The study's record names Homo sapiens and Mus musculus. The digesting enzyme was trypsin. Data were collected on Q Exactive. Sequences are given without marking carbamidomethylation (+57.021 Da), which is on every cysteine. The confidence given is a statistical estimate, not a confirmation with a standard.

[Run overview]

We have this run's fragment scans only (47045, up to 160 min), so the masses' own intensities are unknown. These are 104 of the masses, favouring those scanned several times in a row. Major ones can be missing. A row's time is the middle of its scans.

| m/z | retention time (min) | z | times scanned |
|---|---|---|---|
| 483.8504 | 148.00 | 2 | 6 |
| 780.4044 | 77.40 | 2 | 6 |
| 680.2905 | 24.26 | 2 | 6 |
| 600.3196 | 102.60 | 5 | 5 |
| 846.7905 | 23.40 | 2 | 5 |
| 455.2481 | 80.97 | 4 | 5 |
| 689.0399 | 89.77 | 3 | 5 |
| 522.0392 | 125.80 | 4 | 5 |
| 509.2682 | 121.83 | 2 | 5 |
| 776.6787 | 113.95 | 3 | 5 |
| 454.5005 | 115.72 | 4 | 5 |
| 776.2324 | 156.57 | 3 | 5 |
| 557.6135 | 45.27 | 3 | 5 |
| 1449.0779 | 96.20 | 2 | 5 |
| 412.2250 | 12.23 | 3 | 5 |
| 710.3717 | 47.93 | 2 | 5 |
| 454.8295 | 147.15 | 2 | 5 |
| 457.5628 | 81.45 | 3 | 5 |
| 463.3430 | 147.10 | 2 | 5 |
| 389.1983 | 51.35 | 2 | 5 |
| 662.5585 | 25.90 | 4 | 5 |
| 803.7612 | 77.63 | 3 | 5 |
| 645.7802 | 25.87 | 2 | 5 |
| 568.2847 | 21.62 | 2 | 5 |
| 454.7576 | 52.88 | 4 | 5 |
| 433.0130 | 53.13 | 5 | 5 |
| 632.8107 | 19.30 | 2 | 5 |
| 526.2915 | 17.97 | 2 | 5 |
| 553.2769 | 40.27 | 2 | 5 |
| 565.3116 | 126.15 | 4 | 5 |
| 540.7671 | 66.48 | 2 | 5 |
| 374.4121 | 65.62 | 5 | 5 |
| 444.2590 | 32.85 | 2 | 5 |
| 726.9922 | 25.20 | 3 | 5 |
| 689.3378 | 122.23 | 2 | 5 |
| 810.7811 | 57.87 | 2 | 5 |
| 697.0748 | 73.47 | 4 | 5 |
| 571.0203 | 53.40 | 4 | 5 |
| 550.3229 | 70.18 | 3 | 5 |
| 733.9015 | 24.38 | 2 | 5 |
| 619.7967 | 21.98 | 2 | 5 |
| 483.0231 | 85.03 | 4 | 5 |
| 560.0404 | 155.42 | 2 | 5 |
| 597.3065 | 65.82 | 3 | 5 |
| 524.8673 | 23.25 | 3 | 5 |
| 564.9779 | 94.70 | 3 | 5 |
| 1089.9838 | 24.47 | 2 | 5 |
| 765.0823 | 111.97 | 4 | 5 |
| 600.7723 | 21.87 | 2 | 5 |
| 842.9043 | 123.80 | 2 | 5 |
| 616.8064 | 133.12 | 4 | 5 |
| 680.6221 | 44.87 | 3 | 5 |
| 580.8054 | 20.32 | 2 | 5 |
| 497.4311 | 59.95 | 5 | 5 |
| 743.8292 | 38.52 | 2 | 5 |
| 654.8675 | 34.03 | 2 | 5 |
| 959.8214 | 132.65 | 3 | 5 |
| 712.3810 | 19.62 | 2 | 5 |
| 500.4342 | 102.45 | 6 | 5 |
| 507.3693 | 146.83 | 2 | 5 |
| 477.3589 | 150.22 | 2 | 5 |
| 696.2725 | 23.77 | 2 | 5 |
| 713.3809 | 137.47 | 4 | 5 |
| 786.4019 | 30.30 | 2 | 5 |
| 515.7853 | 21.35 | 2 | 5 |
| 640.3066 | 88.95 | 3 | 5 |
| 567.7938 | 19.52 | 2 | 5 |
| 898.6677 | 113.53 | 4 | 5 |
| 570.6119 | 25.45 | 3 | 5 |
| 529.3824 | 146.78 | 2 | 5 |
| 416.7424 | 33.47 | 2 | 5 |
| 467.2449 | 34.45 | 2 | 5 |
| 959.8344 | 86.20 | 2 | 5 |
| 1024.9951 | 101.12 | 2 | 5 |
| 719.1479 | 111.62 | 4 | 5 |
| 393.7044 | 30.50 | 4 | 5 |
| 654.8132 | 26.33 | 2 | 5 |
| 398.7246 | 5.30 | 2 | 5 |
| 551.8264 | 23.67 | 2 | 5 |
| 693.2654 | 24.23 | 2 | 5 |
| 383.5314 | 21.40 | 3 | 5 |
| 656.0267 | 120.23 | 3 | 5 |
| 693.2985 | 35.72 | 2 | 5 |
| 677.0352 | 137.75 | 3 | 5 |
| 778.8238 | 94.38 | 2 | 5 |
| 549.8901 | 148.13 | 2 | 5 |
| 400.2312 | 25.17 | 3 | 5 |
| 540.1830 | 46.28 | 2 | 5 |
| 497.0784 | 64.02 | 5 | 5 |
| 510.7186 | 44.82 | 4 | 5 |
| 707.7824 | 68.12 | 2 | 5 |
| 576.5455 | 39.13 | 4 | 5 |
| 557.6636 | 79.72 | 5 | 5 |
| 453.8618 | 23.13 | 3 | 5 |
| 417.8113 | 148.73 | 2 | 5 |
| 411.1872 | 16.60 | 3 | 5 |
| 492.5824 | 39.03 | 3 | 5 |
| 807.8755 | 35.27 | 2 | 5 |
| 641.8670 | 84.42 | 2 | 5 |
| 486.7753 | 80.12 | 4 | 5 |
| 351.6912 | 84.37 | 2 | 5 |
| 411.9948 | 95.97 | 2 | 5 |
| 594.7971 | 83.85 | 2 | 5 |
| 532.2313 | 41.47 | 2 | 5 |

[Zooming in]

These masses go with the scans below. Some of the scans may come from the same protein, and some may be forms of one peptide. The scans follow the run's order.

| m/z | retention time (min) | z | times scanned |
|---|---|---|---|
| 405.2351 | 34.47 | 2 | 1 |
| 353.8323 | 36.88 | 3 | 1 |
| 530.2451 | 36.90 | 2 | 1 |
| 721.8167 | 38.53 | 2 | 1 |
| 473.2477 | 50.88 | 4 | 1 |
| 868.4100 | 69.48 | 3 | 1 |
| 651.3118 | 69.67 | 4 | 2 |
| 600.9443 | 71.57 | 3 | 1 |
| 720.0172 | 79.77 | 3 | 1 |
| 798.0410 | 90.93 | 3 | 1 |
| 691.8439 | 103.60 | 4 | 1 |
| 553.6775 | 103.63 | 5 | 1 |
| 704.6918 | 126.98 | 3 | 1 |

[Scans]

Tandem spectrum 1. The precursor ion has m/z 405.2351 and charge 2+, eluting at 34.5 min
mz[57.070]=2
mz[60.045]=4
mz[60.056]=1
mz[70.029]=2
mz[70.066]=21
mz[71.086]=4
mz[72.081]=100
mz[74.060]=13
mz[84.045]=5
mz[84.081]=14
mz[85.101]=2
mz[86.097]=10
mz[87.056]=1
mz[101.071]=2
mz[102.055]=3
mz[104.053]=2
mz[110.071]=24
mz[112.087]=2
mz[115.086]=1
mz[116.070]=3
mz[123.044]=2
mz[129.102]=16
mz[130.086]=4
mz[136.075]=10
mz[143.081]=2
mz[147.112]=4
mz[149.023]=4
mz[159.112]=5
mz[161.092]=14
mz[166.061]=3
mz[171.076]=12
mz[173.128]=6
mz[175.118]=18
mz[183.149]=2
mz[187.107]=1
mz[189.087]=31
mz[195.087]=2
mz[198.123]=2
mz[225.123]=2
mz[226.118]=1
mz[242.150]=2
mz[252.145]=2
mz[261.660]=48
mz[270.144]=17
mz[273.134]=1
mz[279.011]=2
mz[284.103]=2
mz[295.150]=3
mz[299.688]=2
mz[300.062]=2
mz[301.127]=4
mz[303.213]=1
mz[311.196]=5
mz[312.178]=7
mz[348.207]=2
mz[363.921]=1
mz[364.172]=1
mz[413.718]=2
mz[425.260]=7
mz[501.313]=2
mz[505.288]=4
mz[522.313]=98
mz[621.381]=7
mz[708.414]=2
Proposed sequence: TSVPLHR, probability 99%
From: Thrombospondin type-1 domain-containing protein 4 (THSD4, Q6ZMP0)
Matched peaks:
mz[57.070]=2 ?
mz[60.045]=4 imm S
mz[60.056]=1 ?
mz[70.029]=2 ?
mz[70.066]=21 imm P
mz[71.086]=4 ?
mz[72.081]=100 imm V
mz[74.060]=13 a1
mz[84.045]=5 ?
mz[84.081]=14 ?
mz[85.101]=2 ?
mz[86.097]=10 imm L/I
mz[87.056]=1 ?
mz[101.071]=2 ?
mz[102.055]=3 ?
mz[104.053]=2 ?
mz[110.071]=24 imm H
mz[112.087]=2 imm R-17
mz[115.086]=1 ?
mz[116.070]=3 ?
mz[123.044]=2 ?
mz[129.102]=16 ?
mz[130.086]=4 ?
mz[136.075]=10 ?
mz[143.081]=2 ?
mz[147.112]=4 ?
mz[149.023]=4 ?
mz[159.112]=5 SV-28 internal
mz[161.092]=14 a2
mz[166.061]=3 ?
mz[171.076]=12 b2-18
mz[173.128]=6 ?
mz[175.118]=18 y1
mz[183.149]=2 ?
mz[187.107]=1 SV internal
mz[189.087]=31 b2
mz[195.087]=2 ?
mz[198.123]=2 ?
mz[225.123]=2 ?
mz[226.118]=1 ?
mz[242.150]=2 ?
mz[252.145]=2 ?
mz[261.660]=48 y4(2+)
mz[270.144]=17 b3-18
mz[273.134]=1 ?
mz[279.011]=2 ?
mz[284.103]=2 ?
mz[295.150]=3 y2-17
mz[299.688]=2 ?
mz[300.062]=2 ?
mz[301.127]=4 ?
mz[303.213]=1 ?
mz[311.196]=5 y5(2+)
mz[312.178]=7 y2
mz[348.207]=2 ?
mz[363.921]=1 ?
mz[364.172]=1 ?
mz[413.718]=2 ?
mz[425.260]=7 y3
mz[501.313]=2 ?
mz[505.288]=4 y4-17
mz[522.313]=98 y4
mz[621.381]=7 y5
mz[708.414]=2 y6

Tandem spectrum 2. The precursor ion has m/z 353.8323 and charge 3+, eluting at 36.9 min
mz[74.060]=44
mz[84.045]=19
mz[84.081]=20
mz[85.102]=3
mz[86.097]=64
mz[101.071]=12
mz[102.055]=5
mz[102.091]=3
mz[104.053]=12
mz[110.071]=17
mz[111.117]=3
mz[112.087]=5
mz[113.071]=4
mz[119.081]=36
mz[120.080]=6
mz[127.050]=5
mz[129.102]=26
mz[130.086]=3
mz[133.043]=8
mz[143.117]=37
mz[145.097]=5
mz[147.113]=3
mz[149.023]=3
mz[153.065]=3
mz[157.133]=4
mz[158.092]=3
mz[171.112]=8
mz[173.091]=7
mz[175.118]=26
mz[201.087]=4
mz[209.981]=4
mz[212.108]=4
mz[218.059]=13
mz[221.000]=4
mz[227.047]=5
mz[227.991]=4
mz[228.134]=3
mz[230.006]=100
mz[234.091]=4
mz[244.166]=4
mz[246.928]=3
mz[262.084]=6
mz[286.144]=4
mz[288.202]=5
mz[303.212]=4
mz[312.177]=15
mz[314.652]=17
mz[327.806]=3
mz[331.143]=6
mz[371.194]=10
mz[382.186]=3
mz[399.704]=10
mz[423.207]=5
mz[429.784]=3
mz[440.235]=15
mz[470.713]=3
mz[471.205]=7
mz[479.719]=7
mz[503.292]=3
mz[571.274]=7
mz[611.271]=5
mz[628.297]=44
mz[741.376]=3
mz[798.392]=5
Proposed sequence: TCGLGMQHR, probability 99%
From: Thrombospondin type-1 domain-containing protein 4 (THSD4, Q6ZMP0)
Matched peaks:
mz[74.060]=44 a1
mz[84.045]=19 imm Q-17
mz[84.081]=20 ?
mz[85.102]=3 ?
mz[86.097]=64 imm L/I
mz[101.071]=12 imm Q
mz[102.055]=5 ?
mz[102.091]=3 ?
mz[104.053]=12 imm M
mz[110.071]=17 imm H
mz[111.117]=3 ?
mz[112.087]=5 imm R-17
mz[113.071]=4 ?
mz[119.081]=36 ?
mz[120.080]=6 ?
mz[127.050]=5 ?
mz[129.102]=26 ?
mz[130.086]=3 ?
mz[133.043]=8 imm C(cam)
mz[143.117]=37 GL-28 internal
mz[145.097]=5 ?
mz[147.113]=3 ?
mz[149.023]=3 ?
mz[153.065]=3 ?
mz[157.133]=4 ?
mz[158.092]=3 y1-17
mz[171.112]=8 GL internal
mz[173.091]=7 ?
mz[175.118]=26 y1
mz[201.087]=4 ?
mz[209.981]=4 ?
mz[212.108]=4 y3-17(2+)
mz[218.059]=13 CG internal
mz[221.000]=4 ?
mz[227.047]=5 ?
mz[227.991]=4 ?
mz[228.134]=3 GLG internal
mz[230.006]=100 ?
mz[234.091]=4 a2
mz[244.166]=4 ?
mz[246.928]=3 ?
mz[262.084]=6 b2
mz[286.144]=4 y4(2+)
mz[288.202]=5 ?
mz[303.212]=4 ?
mz[312.177]=15 y2
mz[314.652]=17 y5(2+)
mz[327.806]=3 ?
mz[331.143]=6 CGL internal
mz[371.194]=10 y6(2+)
mz[382.186]=3 ?
mz[399.704]=10 y7(2+)
mz[423.207]=5 y3-17
mz[429.784]=3 ?
mz[440.235]=15 y3
mz[470.713]=3 ?
mz[471.205]=7 b5-18
mz[479.719]=7 y8(2+)
mz[503.292]=3 ?
mz[571.274]=7 y4
mz[611.271]=5 y5-17
mz[628.297]=44 y5
mz[741.376]=3 y6
mz[798.392]=5 ?

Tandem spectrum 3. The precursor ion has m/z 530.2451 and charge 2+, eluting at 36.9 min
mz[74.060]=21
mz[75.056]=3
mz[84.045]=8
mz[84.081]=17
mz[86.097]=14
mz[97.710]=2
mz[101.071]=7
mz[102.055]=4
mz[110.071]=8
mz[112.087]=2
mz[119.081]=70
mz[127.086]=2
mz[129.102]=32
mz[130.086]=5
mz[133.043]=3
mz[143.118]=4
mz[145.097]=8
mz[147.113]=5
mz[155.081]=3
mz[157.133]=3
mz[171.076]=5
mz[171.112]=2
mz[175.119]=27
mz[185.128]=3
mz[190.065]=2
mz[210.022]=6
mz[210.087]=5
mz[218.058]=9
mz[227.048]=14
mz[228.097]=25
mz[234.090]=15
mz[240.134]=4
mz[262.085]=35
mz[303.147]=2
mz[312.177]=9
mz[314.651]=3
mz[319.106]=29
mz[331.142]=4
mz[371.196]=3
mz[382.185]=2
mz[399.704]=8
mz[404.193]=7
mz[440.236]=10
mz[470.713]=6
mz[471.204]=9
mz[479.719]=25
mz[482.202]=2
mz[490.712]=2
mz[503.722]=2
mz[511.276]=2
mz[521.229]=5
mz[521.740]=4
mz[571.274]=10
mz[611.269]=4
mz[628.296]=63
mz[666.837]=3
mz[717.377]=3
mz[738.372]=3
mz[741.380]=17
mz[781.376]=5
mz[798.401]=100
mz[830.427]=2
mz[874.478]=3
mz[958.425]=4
The same neutral mass as scan 2, at another charge and at about the same time. The peaks in common include that scan's y3, y4, y5, y5(2+), y6, y6(2+), y7(2+) and y8(2+).
Proposed sequence: TCGLGMQHR, probability 99%
From: Thrombospondin type-1 domain-containing protein 4 (THSD4, Q6ZMP0)
Matched peaks:
mz[74.060]=21 a1
mz[75.056]=3 ?
mz[84.045]=8 imm Q-17
mz[84.081]=17 ?
mz[86.097]=14 imm L/I
mz[97.710]=2 ?
mz[101.071]=7 imm Q
mz[102.055]=4 ?
mz[110.071]=8 imm H
mz[112.087]=2 imm R-17
mz[119.081]=70 ?
mz[127.086]=2 ?
mz[129.102]=32 ?
mz[130.086]=5 ?
mz[133.043]=3 imm C(cam)
mz[143.118]=4 GL-28 internal
mz[145.097]=8 ?
mz[147.113]=5 ?
mz[155.081]=3 ?
mz[157.133]=3 ?
mz[171.076]=5 ?
mz[171.112]=2 GL internal
mz[175.119]=27 y1
mz[185.128]=3 ?
mz[190.065]=2 CG-28 internal
mz[210.022]=6 ?
mz[210.087]=5 ?
mz[218.058]=9 CG internal
mz[227.048]=14 ?
mz[228.097]=25 ?
mz[234.090]=15 a2
mz[240.134]=4 ?
mz[262.085]=35 b2
mz[303.147]=2 ?
mz[312.177]=9 y2
mz[314.651]=3 y5(2+)
mz[319.106]=29 b3
mz[331.142]=4 CGL internal
mz[371.196]=3 y6(2+)
mz[382.185]=2 ?
mz[399.704]=8 y7(2+)
mz[404.193]=7 ?
mz[440.236]=10 y3
mz[470.713]=6 ?
mz[471.204]=9 b5-18
mz[479.719]=25 y8(2+)
mz[482.202]=2 ?
mz[490.712]=2 ?
mz[503.722]=2 ?
mz[511.276]=2 ?
mz[521.229]=5 ?
mz[521.740]=4 ?
mz[571.274]=10 y4
mz[611.269]=4 y5-17
mz[628.296]=63 y5
mz[666.837]=3 ?
mz[717.377]=3 ?
mz[738.372]=3 ?
mz[741.380]=17 y6
mz[781.376]=5 y7-17
mz[798.401]=100 y7
mz[830.427]=2 ?
mz[874.478]=3 ?
mz[958.425]=4 y8

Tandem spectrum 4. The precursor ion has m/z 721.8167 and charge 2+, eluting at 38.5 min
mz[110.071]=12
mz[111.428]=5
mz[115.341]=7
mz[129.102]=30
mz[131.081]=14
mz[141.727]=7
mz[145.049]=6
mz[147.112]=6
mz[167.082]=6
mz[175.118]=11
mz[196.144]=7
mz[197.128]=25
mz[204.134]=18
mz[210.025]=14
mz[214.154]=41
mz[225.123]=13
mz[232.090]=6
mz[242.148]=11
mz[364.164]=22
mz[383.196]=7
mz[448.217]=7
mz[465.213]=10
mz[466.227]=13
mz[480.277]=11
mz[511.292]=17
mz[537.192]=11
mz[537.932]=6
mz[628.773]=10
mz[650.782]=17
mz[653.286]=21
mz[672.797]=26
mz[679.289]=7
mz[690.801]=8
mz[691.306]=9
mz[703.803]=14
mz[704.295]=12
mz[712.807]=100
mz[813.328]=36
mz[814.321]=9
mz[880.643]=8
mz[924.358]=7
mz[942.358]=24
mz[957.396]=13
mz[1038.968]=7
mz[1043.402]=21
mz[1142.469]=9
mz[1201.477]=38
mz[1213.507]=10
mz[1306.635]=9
Proposed sequence: QLGTTECSTTCGK, probability 99%
From: Thrombospondin type-1 domain-containing protein 4 (THSD4, Q6ZMP0)
Matched peaks:
mz[110.071]=12 ?
mz[111.428]=5 ?
mz[115.341]=7 ?
mz[129.102]=30 y1-18
mz[131.081]=14 ?
mz[141.727]=7 ?
mz[145.049]=6 ?
mz[147.112]=6 y1
mz[167.082]=6 ?
mz[175.118]=11 ?
mz[196.144]=7 ?
mz[197.128]=25 ?
mz[204.134]=18 y2
mz[210.025]=14 ?
mz[214.154]=41 a2
mz[225.123]=13 b2-17
mz[232.090]=6 ?
mz[242.148]=11 b2
mz[364.164]=22 y3
mz[383.196]=7 b4-17
mz[448.217]=7 ?
mz[465.213]=10 y4
mz[466.227]=13 ?
mz[480.277]=11 ?
mz[511.292]=17 ?
mz[537.192]=11 ?
mz[537.932]=6 ?
mz[628.773]=10 ?
mz[650.782]=17 ?
mz[653.286]=21 y6
mz[672.797]=26 ?
mz[679.289]=7 ?
mz[690.801]=8 ?
mz[691.306]=9 ?
mz[703.803]=14 ?
mz[704.295]=12 ?
mz[712.807]=100 prec-18(2+)
mz[813.328]=36 y7
mz[814.321]=9 ?
mz[880.643]=8 ?
mz[924.358]=7 y8-18
mz[942.358]=24 y8
mz[957.396]=13 ?
mz[1038.968]=7 ?
mz[1043.402]=21 y9
mz[1142.469]=9 ?
mz[1201.477]=38 y11
mz[1213.507]=10 ?
mz[1306.635]=9 ?

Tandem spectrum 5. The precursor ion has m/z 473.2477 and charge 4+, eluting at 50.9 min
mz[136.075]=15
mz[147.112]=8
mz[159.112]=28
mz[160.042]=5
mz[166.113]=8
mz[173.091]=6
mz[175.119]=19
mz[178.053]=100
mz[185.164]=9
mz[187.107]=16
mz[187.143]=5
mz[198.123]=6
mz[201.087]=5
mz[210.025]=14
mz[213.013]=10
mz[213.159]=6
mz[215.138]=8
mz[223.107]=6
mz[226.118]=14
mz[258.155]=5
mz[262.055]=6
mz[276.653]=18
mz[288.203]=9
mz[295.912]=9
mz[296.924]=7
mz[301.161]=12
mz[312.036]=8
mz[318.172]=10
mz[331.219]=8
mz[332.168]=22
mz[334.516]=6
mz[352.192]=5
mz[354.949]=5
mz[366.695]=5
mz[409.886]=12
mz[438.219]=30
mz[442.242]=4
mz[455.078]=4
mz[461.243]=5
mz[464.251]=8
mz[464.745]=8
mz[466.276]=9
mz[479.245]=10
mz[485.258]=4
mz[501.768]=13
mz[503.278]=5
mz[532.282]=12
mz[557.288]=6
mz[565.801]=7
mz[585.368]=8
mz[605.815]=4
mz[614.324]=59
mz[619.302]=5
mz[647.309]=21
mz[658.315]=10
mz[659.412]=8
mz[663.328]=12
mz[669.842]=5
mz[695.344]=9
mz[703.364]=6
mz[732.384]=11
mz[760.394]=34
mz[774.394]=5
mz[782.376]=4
Proposed sequence: GSRHPQPQGLEVTGDRR, probability 99%
From: Thrombospondin type-1 domain-containing protein 4 (THSD4, Q6ZMP0)
Matched peaks:
mz[136.075]=15 ?
mz[147.112]=8 ?
mz[159.112]=28 ?
mz[160.042]=5 ?
mz[166.113]=8 y2(2+)
mz[173.091]=6 ?
mz[175.119]=19 y1
mz[178.053]=100 ?
mz[185.164]=9 ?
mz[187.107]=16 ?
mz[187.143]=5 ?
mz[198.123]=6 ?
mz[201.087]=5 ?
mz[210.025]=14 ?
mz[213.013]=10 ?
mz[213.159]=6 ?
mz[215.138]=8 ?
mz[223.107]=6 ?
mz[226.118]=14 ?
mz[258.155]=5 ?
mz[262.055]=6 ?
mz[276.653]=18 ?
mz[288.203]=9 ?
mz[295.912]=9 ?
mz[296.924]=7 ?
mz[301.161]=12 b3
mz[312.036]=8 ?
mz[318.172]=10 ?
mz[331.219]=8 y2
mz[332.168]=22 b6(2+)
mz[334.516]=6 ?
mz[352.192]=5 y6(2+)
mz[354.949]=5 ?
mz[366.695]=5 ?
mz[409.886]=12 y11(3+)
mz[438.219]=30 b4
mz[442.242]=4 ?
mz[455.078]=4 ?
mz[461.243]=5 ?
mz[464.251]=8 y8-18(2+)
mz[464.745]=8 y8-17(2+)
mz[466.276]=9 ?
mz[479.245]=10 ?
mz[485.258]=4 y4-18
mz[501.768]=13 y9(2+)
mz[503.278]=5 ?
mz[532.282]=12 ?
mz[557.288]=6 y10-17(2+)
mz[565.801]=7 y10(2+)
mz[585.368]=8 ?
mz[605.815]=4 y11-17(2+)
mz[614.324]=59 y11(2+)
mz[619.302]=5 ?
mz[647.309]=21 ?
mz[658.315]=10 ?
mz[659.412]=8 ?
mz[663.328]=12 b6
mz[669.842]=5 y12-17(2+)
mz[695.344]=9 ?
mz[703.364]=6 ?
mz[732.384]=11 ?
mz[760.394]=34 ?
mz[774.394]=5 ?
mz[782.376]=4 ?

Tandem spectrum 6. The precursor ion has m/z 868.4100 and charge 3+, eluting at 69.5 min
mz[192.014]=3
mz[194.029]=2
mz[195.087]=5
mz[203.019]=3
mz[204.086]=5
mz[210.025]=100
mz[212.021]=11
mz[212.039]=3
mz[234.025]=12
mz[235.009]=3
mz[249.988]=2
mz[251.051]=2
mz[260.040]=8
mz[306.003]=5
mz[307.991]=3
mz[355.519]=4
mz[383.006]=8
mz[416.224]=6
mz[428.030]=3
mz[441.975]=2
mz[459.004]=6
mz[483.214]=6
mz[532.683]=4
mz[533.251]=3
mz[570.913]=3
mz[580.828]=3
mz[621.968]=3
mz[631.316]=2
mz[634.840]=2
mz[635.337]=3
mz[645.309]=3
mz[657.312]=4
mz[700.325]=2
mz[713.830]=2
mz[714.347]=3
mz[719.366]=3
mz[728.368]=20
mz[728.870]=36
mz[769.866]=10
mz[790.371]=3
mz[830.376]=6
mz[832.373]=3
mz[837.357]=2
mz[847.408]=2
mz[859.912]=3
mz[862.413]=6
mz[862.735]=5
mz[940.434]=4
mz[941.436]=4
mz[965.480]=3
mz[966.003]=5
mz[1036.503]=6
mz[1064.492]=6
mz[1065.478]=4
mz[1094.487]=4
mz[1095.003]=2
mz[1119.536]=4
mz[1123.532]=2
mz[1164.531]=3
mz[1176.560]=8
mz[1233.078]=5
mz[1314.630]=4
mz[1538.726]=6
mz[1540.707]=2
Proposed sequence: HGYSSPAHQVPQHGPLYQSDSGPR picked at isotope +1, probability 90%
From: Thrombospondin type-1 domain-containing protein 4 (THSD4, Q6ZMP0)
Matched peaks:
mz[192.014]=3 ?
mz[194.029]=2 ?
mz[195.087]=5 b2
mz[203.019]=3 ?
mz[204.086]=5 ?
mz[210.025]=100 ?
mz[212.021]=11 ?
mz[212.039]=3 ?
mz[234.025]=12 ?
mz[235.009]=3 ?
mz[249.988]=2 ?
mz[251.051]=2 ?
mz[260.040]=8 ?
mz[306.003]=5 ?
mz[307.991]=3 ?
mz[355.519]=4 ?
mz[383.006]=8 ?
mz[416.224]=6 y4
mz[428.030]=3 ?
mz[441.975]=2 ?
mz[459.004]=6 ?
mz[483.214]=6 b9(2+)
mz[532.683]=4 ?
mz[533.251]=3 ?
mz[570.913]=3 ?
mz[580.828]=3 ?
mz[621.968]=3 ?
mz[631.316]=2 ?
mz[634.840]=2 ?
mz[635.337]=3 ?
mz[645.309]=3 b12(2+)
mz[657.312]=4 y12(2+)
mz[700.325]=2 ?
mz[713.830]=2 b13(2+)
mz[714.347]=3 ?
mz[719.366]=3 ?
mz[728.368]=20 ?
mz[728.870]=36 ?
mz[769.866]=10 y14(2+)
mz[790.371]=3 ?
mz[830.376]=6 ?
mz[832.373]=3 ?
mz[837.357]=2 b8
mz[847.408]=2 b16(2+)
mz[859.912]=3 ?
mz[862.413]=6 ?
mz[862.735]=5 ?
mz[940.434]=4 ?
mz[941.436]=4 ?
mz[965.480]=3 ?
mz[966.003]=5 ?
mz[1036.503]=6 ?
mz[1064.492]=6 b10
mz[1065.478]=4 ?
mz[1094.487]=4 ?
mz[1095.003]=2 ?
mz[1119.536]=4 y10
mz[1123.532]=2 ?
mz[1164.531]=3 ?
mz[1176.560]=8 y11
mz[1233.078]=5 y23(2+)
mz[1314.630]=4 ?
mz[1538.726]=6 y14
mz[1540.707]=2 ?

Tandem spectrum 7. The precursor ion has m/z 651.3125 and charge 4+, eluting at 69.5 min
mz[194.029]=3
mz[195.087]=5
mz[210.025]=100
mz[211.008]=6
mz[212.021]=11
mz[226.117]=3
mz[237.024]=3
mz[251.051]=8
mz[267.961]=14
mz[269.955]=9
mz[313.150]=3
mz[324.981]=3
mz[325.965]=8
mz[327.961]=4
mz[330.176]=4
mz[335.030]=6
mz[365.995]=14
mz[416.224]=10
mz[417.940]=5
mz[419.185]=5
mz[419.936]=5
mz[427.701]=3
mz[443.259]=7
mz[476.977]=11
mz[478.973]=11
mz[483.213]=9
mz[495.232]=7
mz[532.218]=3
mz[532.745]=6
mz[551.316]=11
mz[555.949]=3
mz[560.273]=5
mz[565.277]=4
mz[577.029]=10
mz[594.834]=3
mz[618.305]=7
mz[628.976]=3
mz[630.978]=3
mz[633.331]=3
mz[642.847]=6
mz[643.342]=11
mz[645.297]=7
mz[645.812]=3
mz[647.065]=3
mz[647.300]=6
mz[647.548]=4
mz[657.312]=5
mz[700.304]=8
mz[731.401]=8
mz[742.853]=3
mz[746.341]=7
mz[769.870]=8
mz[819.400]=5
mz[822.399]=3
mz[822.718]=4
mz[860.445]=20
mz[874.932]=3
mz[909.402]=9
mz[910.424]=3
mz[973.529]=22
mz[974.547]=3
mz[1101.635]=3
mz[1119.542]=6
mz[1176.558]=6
Proposed sequence: HGYSSPAHQVPQHGPLYQSDSGPR, probability 99%
From: Thrombospondin type-1 domain-containing protein 4 (THSD4, Q6ZMP0)
Matched peaks:
mz[194.029]=3 ?
mz[195.087]=5 b2
mz[210.025]=100 ?
mz[211.008]=6 ?
mz[212.021]=11 ?
mz[226.117]=3 ?
mz[237.024]=3 ?
mz[251.051]=8 ?
mz[267.961]=14 ?
mz[269.955]=9 ?
mz[313.150]=3 ?
mz[324.981]=3 ?
mz[325.965]=8 ?
mz[327.961]=4 ?
mz[330.176]=4 ?
mz[335.030]=6 ?
mz[365.995]=14 ?
mz[416.224]=10 y4
mz[417.940]=5 ?
mz[419.185]=5 b8(2+)
mz[419.936]=5 ?
mz[427.701]=3 ?
mz[443.259]=7 ?
mz[476.977]=11 ?
mz[478.973]=11 ?
mz[483.213]=9 b9(2+)
mz[495.232]=7 b14(3+)
mz[532.218]=3 b5
mz[532.745]=6 b10(2+)
mz[551.316]=11 ?
mz[555.949]=3 ?
mz[560.273]=5 y10(2+)
mz[565.277]=4 b16(3+)
mz[577.029]=10 ?
mz[594.834]=3 ?
mz[618.305]=7 ?
mz[628.976]=3 ?
mz[630.978]=3 ?
mz[633.331]=3 ?
mz[642.847]=6 ?
mz[643.342]=11 ?
mz[645.297]=7 b12(2+)
mz[645.812]=3 ?
mz[647.065]=3 ?
mz[647.300]=6 ?
mz[647.548]=4 ?
mz[657.312]=5 y12(2+)
mz[700.304]=8 b7
mz[731.401]=8 ?
mz[742.853]=3 ?
mz[746.341]=7 y7
mz[769.870]=8 y14(2+)
mz[819.400]=5 y15(2+)
mz[822.399]=3 y23(3+)
mz[822.718]=4 ?
mz[860.445]=20 ?
mz[874.932]=3 ?
mz[909.402]=9 y8
mz[910.424]=3 ?
mz[973.529]=22 ?
mz[974.547]=3 ?
mz[1101.635]=3 ?
mz[1119.542]=6 y10
mz[1176.558]=6 y11
Likely co-fragmented peptide: NSKIEISELNR, 2+, precursor 651.85. Ions: b3 330.176, b4 443.259, y6 731.401, y7 860.445, y8 973.529

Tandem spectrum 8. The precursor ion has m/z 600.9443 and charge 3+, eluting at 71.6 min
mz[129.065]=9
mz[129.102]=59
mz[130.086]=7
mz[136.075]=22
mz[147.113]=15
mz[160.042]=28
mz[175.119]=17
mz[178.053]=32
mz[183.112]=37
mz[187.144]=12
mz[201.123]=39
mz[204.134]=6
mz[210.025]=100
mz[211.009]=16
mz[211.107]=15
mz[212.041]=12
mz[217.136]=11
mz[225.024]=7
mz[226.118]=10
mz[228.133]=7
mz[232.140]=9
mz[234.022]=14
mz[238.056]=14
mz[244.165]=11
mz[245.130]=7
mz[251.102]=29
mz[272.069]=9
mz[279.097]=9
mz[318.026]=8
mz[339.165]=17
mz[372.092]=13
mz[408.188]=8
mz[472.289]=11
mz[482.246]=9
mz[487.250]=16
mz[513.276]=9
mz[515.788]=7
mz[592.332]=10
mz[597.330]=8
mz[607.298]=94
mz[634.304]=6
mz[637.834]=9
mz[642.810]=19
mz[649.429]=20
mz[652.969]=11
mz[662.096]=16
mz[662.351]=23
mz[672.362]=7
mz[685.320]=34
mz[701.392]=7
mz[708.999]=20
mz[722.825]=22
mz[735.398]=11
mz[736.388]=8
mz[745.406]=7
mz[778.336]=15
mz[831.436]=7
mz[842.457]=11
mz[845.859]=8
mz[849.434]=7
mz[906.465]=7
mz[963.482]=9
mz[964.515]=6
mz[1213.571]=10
Proposed sequence: EVQCASYNNKPFMGR, probability 99%
From: Thrombospondin type-1 domain-containing protein 4 (THSD4, Q6ZMP0)
Matched peaks:
mz[129.065]=9 ?
mz[129.102]=59 ?
mz[130.086]=7 ?
mz[136.075]=22 imm Y
mz[147.113]=15 ?
mz[160.042]=28 ?
mz[175.119]=17 y1
mz[178.053]=32 ?
mz[183.112]=37 ?
mz[187.144]=12 ?
mz[201.123]=39 a2
mz[204.134]=6 ?
mz[210.025]=100 ?
mz[211.009]=16 ?
mz[211.107]=15 b2-18
mz[212.041]=12 ?
mz[217.136]=11 ?
mz[225.024]=7 ?
mz[226.118]=10 ?
mz[228.133]=7 ?
mz[232.140]=9 y2
mz[234.022]=14 ?
mz[238.056]=14 ?
mz[244.165]=11 ?
mz[245.130]=7 ?
mz[251.102]=29 ?
mz[272.069]=9 ?
mz[279.097]=9 ?
mz[318.026]=8 ?
mz[339.165]=17 b3-18
mz[372.092]=13 ?
mz[408.188]=8 ?
mz[472.289]=11 ?
mz[482.246]=9 y8(2+)
mz[487.250]=16 ?
mz[513.276]=9 ?
mz[515.788]=7 ?
mz[592.332]=10 ?
mz[597.330]=8 ?
mz[607.298]=94 y5
mz[634.304]=6 y11-17(2+)
mz[637.834]=9 ?
mz[642.810]=19 y11(2+)
mz[649.429]=20 ?
mz[652.969]=11 ?
mz[662.096]=16 ?
mz[662.351]=23 ?
mz[672.362]=7 ?
mz[685.320]=34 ?
mz[701.392]=7 ?
mz[708.999]=20 ?
mz[722.825]=22 y12(2+)
mz[735.398]=11 y6
mz[736.388]=8 ?
mz[745.406]=7 ?
mz[778.336]=15 y13-17(2+)
mz[831.436]=7 ?
mz[842.457]=11 ?
mz[845.859]=8 ?
mz[849.434]=7 y7
mz[906.465]=7 ?
mz[963.482]=9 y8
mz[964.515]=6 ?
mz[1213.571]=10 y10

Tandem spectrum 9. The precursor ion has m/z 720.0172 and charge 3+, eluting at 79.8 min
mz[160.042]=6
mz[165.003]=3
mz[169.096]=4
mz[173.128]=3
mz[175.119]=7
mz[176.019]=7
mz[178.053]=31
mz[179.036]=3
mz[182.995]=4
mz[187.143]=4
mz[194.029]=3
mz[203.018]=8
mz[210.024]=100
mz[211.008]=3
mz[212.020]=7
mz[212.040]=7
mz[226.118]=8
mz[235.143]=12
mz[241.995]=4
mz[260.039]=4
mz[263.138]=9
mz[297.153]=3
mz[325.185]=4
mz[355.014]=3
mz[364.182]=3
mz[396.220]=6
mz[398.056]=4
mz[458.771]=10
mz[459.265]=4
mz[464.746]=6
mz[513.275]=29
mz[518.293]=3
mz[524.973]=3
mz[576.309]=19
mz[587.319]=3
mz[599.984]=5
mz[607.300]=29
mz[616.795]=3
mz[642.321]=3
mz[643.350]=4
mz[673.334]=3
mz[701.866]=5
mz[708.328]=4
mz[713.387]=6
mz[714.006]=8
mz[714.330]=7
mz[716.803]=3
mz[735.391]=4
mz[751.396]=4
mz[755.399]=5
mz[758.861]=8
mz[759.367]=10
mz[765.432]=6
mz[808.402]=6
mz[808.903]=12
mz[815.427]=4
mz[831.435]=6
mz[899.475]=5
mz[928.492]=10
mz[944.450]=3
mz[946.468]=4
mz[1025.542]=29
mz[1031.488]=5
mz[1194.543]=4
Proposed sequence: SIREVQCASYNNKPFMGR picked at isotope +1, probability 90%
From: Thrombospondin type-1 domain-containing protein 4 (THSD4, Q6ZMP0)
Matched peaks:
mz[160.042]=6 ?
mz[165.003]=3 ?
mz[169.096]=4 ?
mz[173.128]=3 a2
mz[175.119]=7 y1
mz[176.019]=7 ?
mz[178.053]=31 ?
mz[179.036]=3 ?
mz[182.995]=4 ?
mz[187.143]=4 ?
mz[194.029]=3 ?
mz[203.018]=8 ?
mz[210.024]=100 ?
mz[211.008]=3 ?
mz[212.020]=7 ?
mz[212.040]=7 ?
mz[226.118]=8 ?
mz[235.143]=12 ?
mz[241.995]=4 ?
mz[260.039]=4 ?
mz[263.138]=9 ?
mz[297.153]=3 ?
mz[325.185]=4 ?
mz[355.014]=3 ?
mz[364.182]=3 ?
mz[396.220]=6 ?
mz[398.056]=4 ?
mz[458.771]=10 ?
mz[459.265]=4 ?
mz[464.746]=6 ?
mz[513.275]=29 ?
mz[518.293]=3 ?
mz[524.973]=3 ?
mz[576.309]=19 ?
mz[587.319]=3 ?
mz[599.984]=5 ?
mz[607.300]=29 y5
mz[616.795]=3 ?
mz[642.321]=3 ?
mz[643.350]=4 ?
mz[673.334]=3 ?
mz[701.866]=5 ?
mz[708.328]=4 ?
mz[713.387]=6 b6
mz[714.006]=8 prec-17(3+)
mz[714.330]=7 ?
mz[716.803]=3 ?
mz[735.391]=4 y6
mz[751.396]=4 ?
mz[755.399]=5 ?
mz[758.861]=8 ?
mz[759.367]=10 ?
mz[765.432]=6 ?
mz[808.402]=6 ?
mz[808.903]=12 ?
mz[815.427]=4 ?
mz[831.435]=6 ?
mz[899.475]=5 ?
mz[928.492]=10 ?
mz[944.450]=3 b8
mz[946.468]=4 ?
mz[1025.542]=29 ?
mz[1031.488]=5 b9
mz[1194.543]=4 b10

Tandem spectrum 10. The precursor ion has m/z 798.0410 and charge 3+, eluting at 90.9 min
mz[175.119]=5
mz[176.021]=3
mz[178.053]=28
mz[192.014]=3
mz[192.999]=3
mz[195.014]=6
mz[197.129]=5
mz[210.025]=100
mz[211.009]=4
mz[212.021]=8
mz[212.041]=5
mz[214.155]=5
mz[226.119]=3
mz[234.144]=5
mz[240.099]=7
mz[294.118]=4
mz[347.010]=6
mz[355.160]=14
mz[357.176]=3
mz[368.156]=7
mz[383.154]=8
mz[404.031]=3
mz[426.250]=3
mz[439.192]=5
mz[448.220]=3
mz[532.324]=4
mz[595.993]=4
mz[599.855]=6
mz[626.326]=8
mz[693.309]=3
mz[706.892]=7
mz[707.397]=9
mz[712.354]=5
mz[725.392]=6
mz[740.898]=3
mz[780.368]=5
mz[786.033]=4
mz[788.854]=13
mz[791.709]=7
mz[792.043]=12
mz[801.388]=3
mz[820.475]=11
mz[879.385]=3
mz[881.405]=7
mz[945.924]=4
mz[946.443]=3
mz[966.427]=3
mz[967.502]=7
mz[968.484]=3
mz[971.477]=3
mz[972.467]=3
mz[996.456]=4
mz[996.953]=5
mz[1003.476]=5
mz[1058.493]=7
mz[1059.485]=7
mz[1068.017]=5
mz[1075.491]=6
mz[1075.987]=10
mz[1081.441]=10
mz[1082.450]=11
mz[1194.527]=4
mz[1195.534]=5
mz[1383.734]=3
Proposed sequence: QLGTTECSTTCGKGSQYPIFR picked at isotope +1, probability 90%
From: Thrombospondin type-1 domain-containing protein 4 (THSD4, Q6ZMP0)
Matched peaks:
mz[175.119]=5 y1
mz[176.021]=3 ?
mz[178.053]=28 ?
mz[192.014]=3 ?
mz[192.999]=3 ?
mz[195.014]=6 ?
mz[197.129]=5 ?
mz[210.025]=100 ?
mz[211.009]=4 ?
mz[212.021]=8 ?
mz[212.041]=5 ?
mz[214.155]=5 a2
mz[226.119]=3 ?
mz[234.144]=5 ?
mz[240.099]=7 ?
mz[294.118]=4 ?
mz[347.010]=6 ?
mz[355.160]=14 ?
mz[357.176]=3 ?
mz[368.156]=7 ?
mz[383.154]=8 ?
mz[404.031]=3 ?
mz[426.250]=3 ?
mz[439.192]=5 ?
mz[448.220]=3 ?
mz[532.324]=4 y4
mz[595.993]=4 ?
mz[599.855]=6 ?
mz[626.326]=8 ?
mz[693.309]=3 ?
mz[706.892]=7 ?
mz[707.397]=9 ?
mz[712.354]=5 ?
mz[725.392]=6 ?
mz[740.898]=3 ?
mz[780.368]=5 ?
mz[786.033]=4 ?
mz[788.854]=13 ?
mz[791.709]=7 prec-18(3+)
mz[792.043]=12 prec-17(3+)
mz[801.388]=3 y14(2+)
mz[820.475]=11 ?
mz[879.385]=3 ?
mz[881.405]=7 y15(2+)
mz[945.924]=4 y16(2+)
mz[946.443]=3 ?
mz[966.427]=3 ?
mz[967.502]=7 y8
mz[968.484]=3 ?
mz[971.477]=3 ?
mz[972.467]=3 ?
mz[996.456]=4 y17(2+)
mz[996.953]=5 y17(2+) M+1
mz[1003.476]=5 ?
mz[1058.493]=7 ?
mz[1059.485]=7 ?
mz[1068.017]=5 ?
mz[1075.491]=6 y19(2+)
mz[1075.987]=10 y19(2+) M+1
mz[1081.441]=10 ?
mz[1082.450]=11 ?
mz[1194.527]=4 ?
mz[1195.534]=5 ?
mz[1383.734]=3 ?

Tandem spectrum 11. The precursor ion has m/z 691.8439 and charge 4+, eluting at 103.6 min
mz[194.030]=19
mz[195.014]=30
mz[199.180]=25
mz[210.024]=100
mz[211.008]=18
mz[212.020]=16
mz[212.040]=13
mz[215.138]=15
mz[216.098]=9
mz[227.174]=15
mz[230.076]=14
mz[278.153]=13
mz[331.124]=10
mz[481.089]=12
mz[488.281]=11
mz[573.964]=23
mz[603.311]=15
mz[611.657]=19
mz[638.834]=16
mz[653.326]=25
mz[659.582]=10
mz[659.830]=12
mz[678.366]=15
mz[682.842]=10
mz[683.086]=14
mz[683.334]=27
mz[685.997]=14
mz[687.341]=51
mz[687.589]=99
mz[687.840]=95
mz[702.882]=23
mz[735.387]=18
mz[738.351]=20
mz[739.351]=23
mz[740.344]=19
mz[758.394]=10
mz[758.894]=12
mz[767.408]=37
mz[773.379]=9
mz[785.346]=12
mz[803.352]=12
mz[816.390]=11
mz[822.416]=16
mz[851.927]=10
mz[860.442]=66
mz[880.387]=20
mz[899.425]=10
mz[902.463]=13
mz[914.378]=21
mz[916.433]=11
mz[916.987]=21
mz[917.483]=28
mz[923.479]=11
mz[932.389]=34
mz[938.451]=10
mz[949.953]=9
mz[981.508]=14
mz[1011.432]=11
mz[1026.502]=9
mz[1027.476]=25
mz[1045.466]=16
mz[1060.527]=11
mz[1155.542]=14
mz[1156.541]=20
Proposed sequence: EGDKSQSAEIWEKLNFGNKDQNVK, probability 90%
From: Arginine/serine-rich coiled-coil protein 2 (RSRC2, Q7L4I2)
Matched peaks:
mz[194.030]=19 ?
mz[195.014]=30 ?
mz[199.180]=25 ?
mz[210.024]=100 ?
mz[211.008]=18 ?
mz[212.020]=16 ?
mz[212.040]=13 ?
mz[215.138]=15 ?
mz[216.098]=9 SQ internal
mz[227.174]=15 ?
mz[230.076]=14 ?
mz[278.153]=13 ?
mz[331.124]=10 ?
mz[481.089]=12 ?
mz[488.281]=11 y4
mz[573.964]=23 y14(3+)
mz[603.311]=15 y5
mz[611.657]=19 y15(3+)
mz[638.834]=16 y11(2+)
mz[653.326]=25 ?
mz[659.582]=10 y23(4+)
mz[659.830]=12 y23(4+) M+1
mz[678.366]=15 ?
mz[682.842]=10 ?
mz[683.086]=14 ?
mz[683.334]=27 ?
mz[685.997]=14 ?
mz[687.341]=51 prec-18(4+)
mz[687.589]=99 prec-17(4+)
mz[687.840]=95 prec-17(4+) M+1
mz[702.882]=23 y12(2+)
mz[735.387]=18 ?
mz[738.351]=20 ?
mz[739.351]=23 ?
mz[740.344]=19 ?
mz[758.394]=10 y13-18(2+)
mz[758.894]=12 y13-17(2+)
mz[767.408]=37 y13(2+)
mz[773.379]=9 ?
mz[785.346]=12 b8-18
mz[803.352]=12 b8
mz[816.390]=11 ?
mz[822.416]=16 ?
mz[851.927]=10 y14-17(2+)
mz[860.442]=66 y14(2+)
mz[880.387]=20 ?
mz[899.425]=10 ?
mz[902.463]=13 y8
mz[914.378]=21 b9-18
mz[916.433]=11 ?
mz[916.987]=21 y15(2+)
mz[917.483]=28 y15(2+) M+1
mz[923.479]=11 ?
mz[932.389]=34 b9
mz[938.451]=10 ?
mz[949.953]=9 ?
mz[981.508]=14 y16(2+)
mz[1011.432]=11 ?
mz[1026.502]=9 ?
mz[1027.476]=25 b10-18
mz[1045.466]=16 b10
mz[1060.527]=11 y18(2+)
mz[1155.542]=14 ?
mz[1156.541]=20 ?

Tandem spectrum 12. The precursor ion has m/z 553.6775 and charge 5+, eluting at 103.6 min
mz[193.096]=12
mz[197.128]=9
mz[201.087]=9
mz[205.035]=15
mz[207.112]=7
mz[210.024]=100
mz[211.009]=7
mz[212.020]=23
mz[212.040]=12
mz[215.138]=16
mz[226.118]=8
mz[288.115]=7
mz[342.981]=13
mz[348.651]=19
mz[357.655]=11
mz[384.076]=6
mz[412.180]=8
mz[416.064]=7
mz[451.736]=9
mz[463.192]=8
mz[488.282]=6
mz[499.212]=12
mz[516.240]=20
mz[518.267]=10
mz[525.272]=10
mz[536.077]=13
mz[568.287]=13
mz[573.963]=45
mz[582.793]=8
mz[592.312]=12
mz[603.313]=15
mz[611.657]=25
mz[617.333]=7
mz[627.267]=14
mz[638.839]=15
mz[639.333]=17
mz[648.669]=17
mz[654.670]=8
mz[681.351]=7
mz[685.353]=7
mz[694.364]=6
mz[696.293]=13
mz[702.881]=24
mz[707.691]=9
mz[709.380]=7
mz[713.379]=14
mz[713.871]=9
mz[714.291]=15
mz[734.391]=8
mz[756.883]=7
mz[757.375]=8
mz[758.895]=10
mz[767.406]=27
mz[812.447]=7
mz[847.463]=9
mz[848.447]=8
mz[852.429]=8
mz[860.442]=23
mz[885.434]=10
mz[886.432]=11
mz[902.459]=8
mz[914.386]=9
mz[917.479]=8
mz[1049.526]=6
The same neutral mass as scan 11, at another charge and at about the same time. The peaks in common include that scan's y5, y8, y11(2+), y12(2+), y13(2+), y14(2+), y14(3+) and y15(3+).
Proposed sequence: EGDKSQSAEIWEKLNFGNKDQNVK, probability 90%
From: Arginine/serine-rich coiled-coil protein 2 (RSRC2, Q7L4I2)
Matched peaks:
mz[193.096]=12 ?
mz[197.128]=9 ?
mz[201.087]=9 ?
mz[205.035]=15 ?
mz[207.112]=7 ?
mz[210.024]=100 ?
mz[211.009]=7 ?
mz[212.020]=23 ?
mz[212.040]=12 ?
mz[215.138]=16 ?
mz[226.118]=8 ?
mz[288.115]=7 SAE internal
mz[342.981]=13 ?
mz[348.651]=19 ?
mz[357.655]=11 b7-18(2+)
mz[384.076]=6 ?
mz[412.180]=8 b4-18
mz[416.064]=7 ?
mz[451.736]=9 y8(2+)
mz[463.192]=8 ?
mz[488.282]=6 y4
mz[499.212]=12 b5-18
mz[516.240]=20 ?
mz[518.267]=10 ?
mz[525.272]=10 y9(2+)
mz[536.077]=13 ?
mz[568.287]=13 ?
mz[573.963]=45 y14(3+)
mz[582.793]=8 ?
mz[592.312]=12 ?
mz[603.313]=15 y5
mz[611.657]=25 y15(3+)
mz[617.333]=7 ?
mz[627.267]=14 b6-18
mz[638.839]=15 y11(2+)
mz[639.333]=17 ?
mz[648.669]=17 ?
mz[654.670]=8 y16(3+)
mz[681.351]=7 ?
mz[685.353]=7 ?
mz[694.364]=6 y12-17(2+)
mz[696.293]=13 ?
mz[702.881]=24 y12(2+)
mz[707.691]=9 ?
mz[709.380]=7 ?
mz[713.379]=14 ?
mz[713.871]=9 ?
mz[714.291]=15 ?
mz[734.391]=8 ?
mz[756.883]=7 ?
mz[757.375]=8 ?
mz[758.895]=10 y13-17(2+)
mz[767.406]=27 y13(2+)
mz[812.447]=7 ?
mz[847.463]=9 ?
mz[848.447]=8 ?
mz[852.429]=8 ?
mz[860.442]=23 y14(2+)
mz[885.434]=10 y8-17
mz[886.432]=11 y8-17 M+1
mz[902.459]=8 y8
mz[914.386]=9 b9-18
mz[917.479]=8 ?
mz[1049.526]=6 y9

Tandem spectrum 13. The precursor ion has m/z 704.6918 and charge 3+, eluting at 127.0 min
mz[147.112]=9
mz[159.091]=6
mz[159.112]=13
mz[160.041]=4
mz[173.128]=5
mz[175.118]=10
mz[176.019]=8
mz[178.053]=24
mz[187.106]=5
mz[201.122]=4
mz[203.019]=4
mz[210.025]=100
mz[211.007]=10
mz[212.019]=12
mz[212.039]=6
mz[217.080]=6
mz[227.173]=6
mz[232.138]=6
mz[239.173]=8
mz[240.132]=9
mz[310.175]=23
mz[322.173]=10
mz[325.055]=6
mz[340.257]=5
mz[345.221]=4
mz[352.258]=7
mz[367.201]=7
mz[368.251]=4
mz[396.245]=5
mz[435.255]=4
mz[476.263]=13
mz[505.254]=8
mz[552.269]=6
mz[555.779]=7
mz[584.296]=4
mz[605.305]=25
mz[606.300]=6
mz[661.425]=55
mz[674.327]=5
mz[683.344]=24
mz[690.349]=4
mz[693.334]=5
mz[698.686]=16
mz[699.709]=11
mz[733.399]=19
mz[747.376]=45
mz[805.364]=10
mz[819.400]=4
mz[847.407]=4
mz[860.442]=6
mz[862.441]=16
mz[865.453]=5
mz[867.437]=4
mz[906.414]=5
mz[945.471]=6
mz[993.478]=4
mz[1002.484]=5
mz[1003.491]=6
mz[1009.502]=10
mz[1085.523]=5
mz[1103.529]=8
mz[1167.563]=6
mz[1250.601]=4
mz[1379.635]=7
Proposed sequence: GAFSRLDPTGTFEKEMIGR, probability 99%
From: 2,4-dienoyl-CoA reductase [(3E)-enoyl-CoA-producing], mitochondrial (DECR1, Q16698)
Matched peaks:
mz[147.112]=9 ?
mz[159.091]=6 ?
mz[159.112]=13 ?
mz[160.041]=4 ?
mz[173.128]=5 ?
mz[175.118]=10 y1
mz[176.019]=8 ?
mz[178.053]=24 ?
mz[187.106]=5 ?
mz[201.122]=4 ?
mz[203.019]=4 ?
mz[210.025]=100 ?
mz[211.007]=10 ?
mz[212.019]=12 ?
mz[212.039]=6 ?
mz[217.080]=6 ?
mz[227.173]=6 ?
mz[232.138]=6 y2
mz[239.173]=8 ?
mz[240.132]=9 ?
mz[310.175]=23 ?
mz[322.173]=10 ?
mz[325.055]=6 ?
mz[340.257]=5 ?
mz[345.221]=4 y3
mz[352.258]=7 ?
mz[367.201]=7 y6(2+)
mz[368.251]=4 ?
mz[396.245]=5 ?
mz[435.255]=4 ?
mz[476.263]=13 y4
mz[505.254]=8 y8(2+)
mz[552.269]=6 b11(2+)
mz[555.779]=7 y9(2+)
mz[584.296]=4 y10(2+)
mz[605.305]=25 y5
mz[606.300]=6 ?
mz[661.425]=55 ?
mz[674.327]=5 y12-18(2+)
mz[683.344]=24 y12(2+)
mz[690.349]=4 ?
mz[693.334]=5 ?
mz[698.686]=16 prec-18(3+)
mz[699.709]=11 ?
mz[733.399]=19 y6
mz[747.376]=45 b7
mz[805.364]=10 ?
mz[819.400]=4 ?
mz[847.407]=4 ?
mz[860.442]=6 ?
mz[862.441]=16 y7
mz[865.453]=5 ?
mz[867.437]=4 ?
mz[906.414]=5 ?
mz[945.471]=6 b9
mz[993.478]=4 ?
mz[1002.484]=5 b10
mz[1003.491]=6 b10 M+1
mz[1009.502]=10 y8
mz[1085.523]=5 b11-18
mz[1103.529]=8 b11
mz[1167.563]=6 y10
mz[1250.601]=4 b12
mz[1379.635]=7 b13

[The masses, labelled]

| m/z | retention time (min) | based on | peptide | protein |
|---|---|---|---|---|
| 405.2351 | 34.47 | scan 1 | TSVPLHR | THSD4 |
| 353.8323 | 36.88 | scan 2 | TCGLGMQHR | THSD4 |
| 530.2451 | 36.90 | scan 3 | TCGLGMQHR | THSD4 |
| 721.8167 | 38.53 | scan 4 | QLGTTECSTTCGK | THSD4 |
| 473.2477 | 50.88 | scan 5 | GSRHPQPQGLEVTGDRR | THSD4 |
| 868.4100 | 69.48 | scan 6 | HGYSSPAHQVPQHGPLYQSDSGPR picked at isotope +1 | THSD4 |
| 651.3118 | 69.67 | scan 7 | HGYSSPAHQVPQHGPLYQSDSGPR | THSD4 |
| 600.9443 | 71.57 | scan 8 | EVQCASYNNKPFMGR | THSD4 |
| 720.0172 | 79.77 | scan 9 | SIREVQCASYNNKPFMGR picked at isotope +1 | THSD4 |
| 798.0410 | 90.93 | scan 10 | QLGTTECSTTCGKGSQYPIFR picked at isotope +1 | THSD4 |
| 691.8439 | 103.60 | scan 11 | EGDKSQSAEIWEKLNFGNKDQNVK | RSRC2 |
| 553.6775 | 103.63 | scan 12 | EGDKSQSAEIWEKLNFGNKDQNVK | RSRC2 |
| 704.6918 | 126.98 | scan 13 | GAFSRLDPTGTFEKEMIGR | DECR1 |

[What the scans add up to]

- Scans 1, 2, 3, 4, 5, 6, 7, 8, 9 and 10: 8 peptides of Thrombospondin type-1 domain-containing protein 4 (THSD4, Q6ZMP0). These scans cover residues 110-116, 139-155, 209-232, 312-329, 623-643 and 691-699 of its 1018 residues.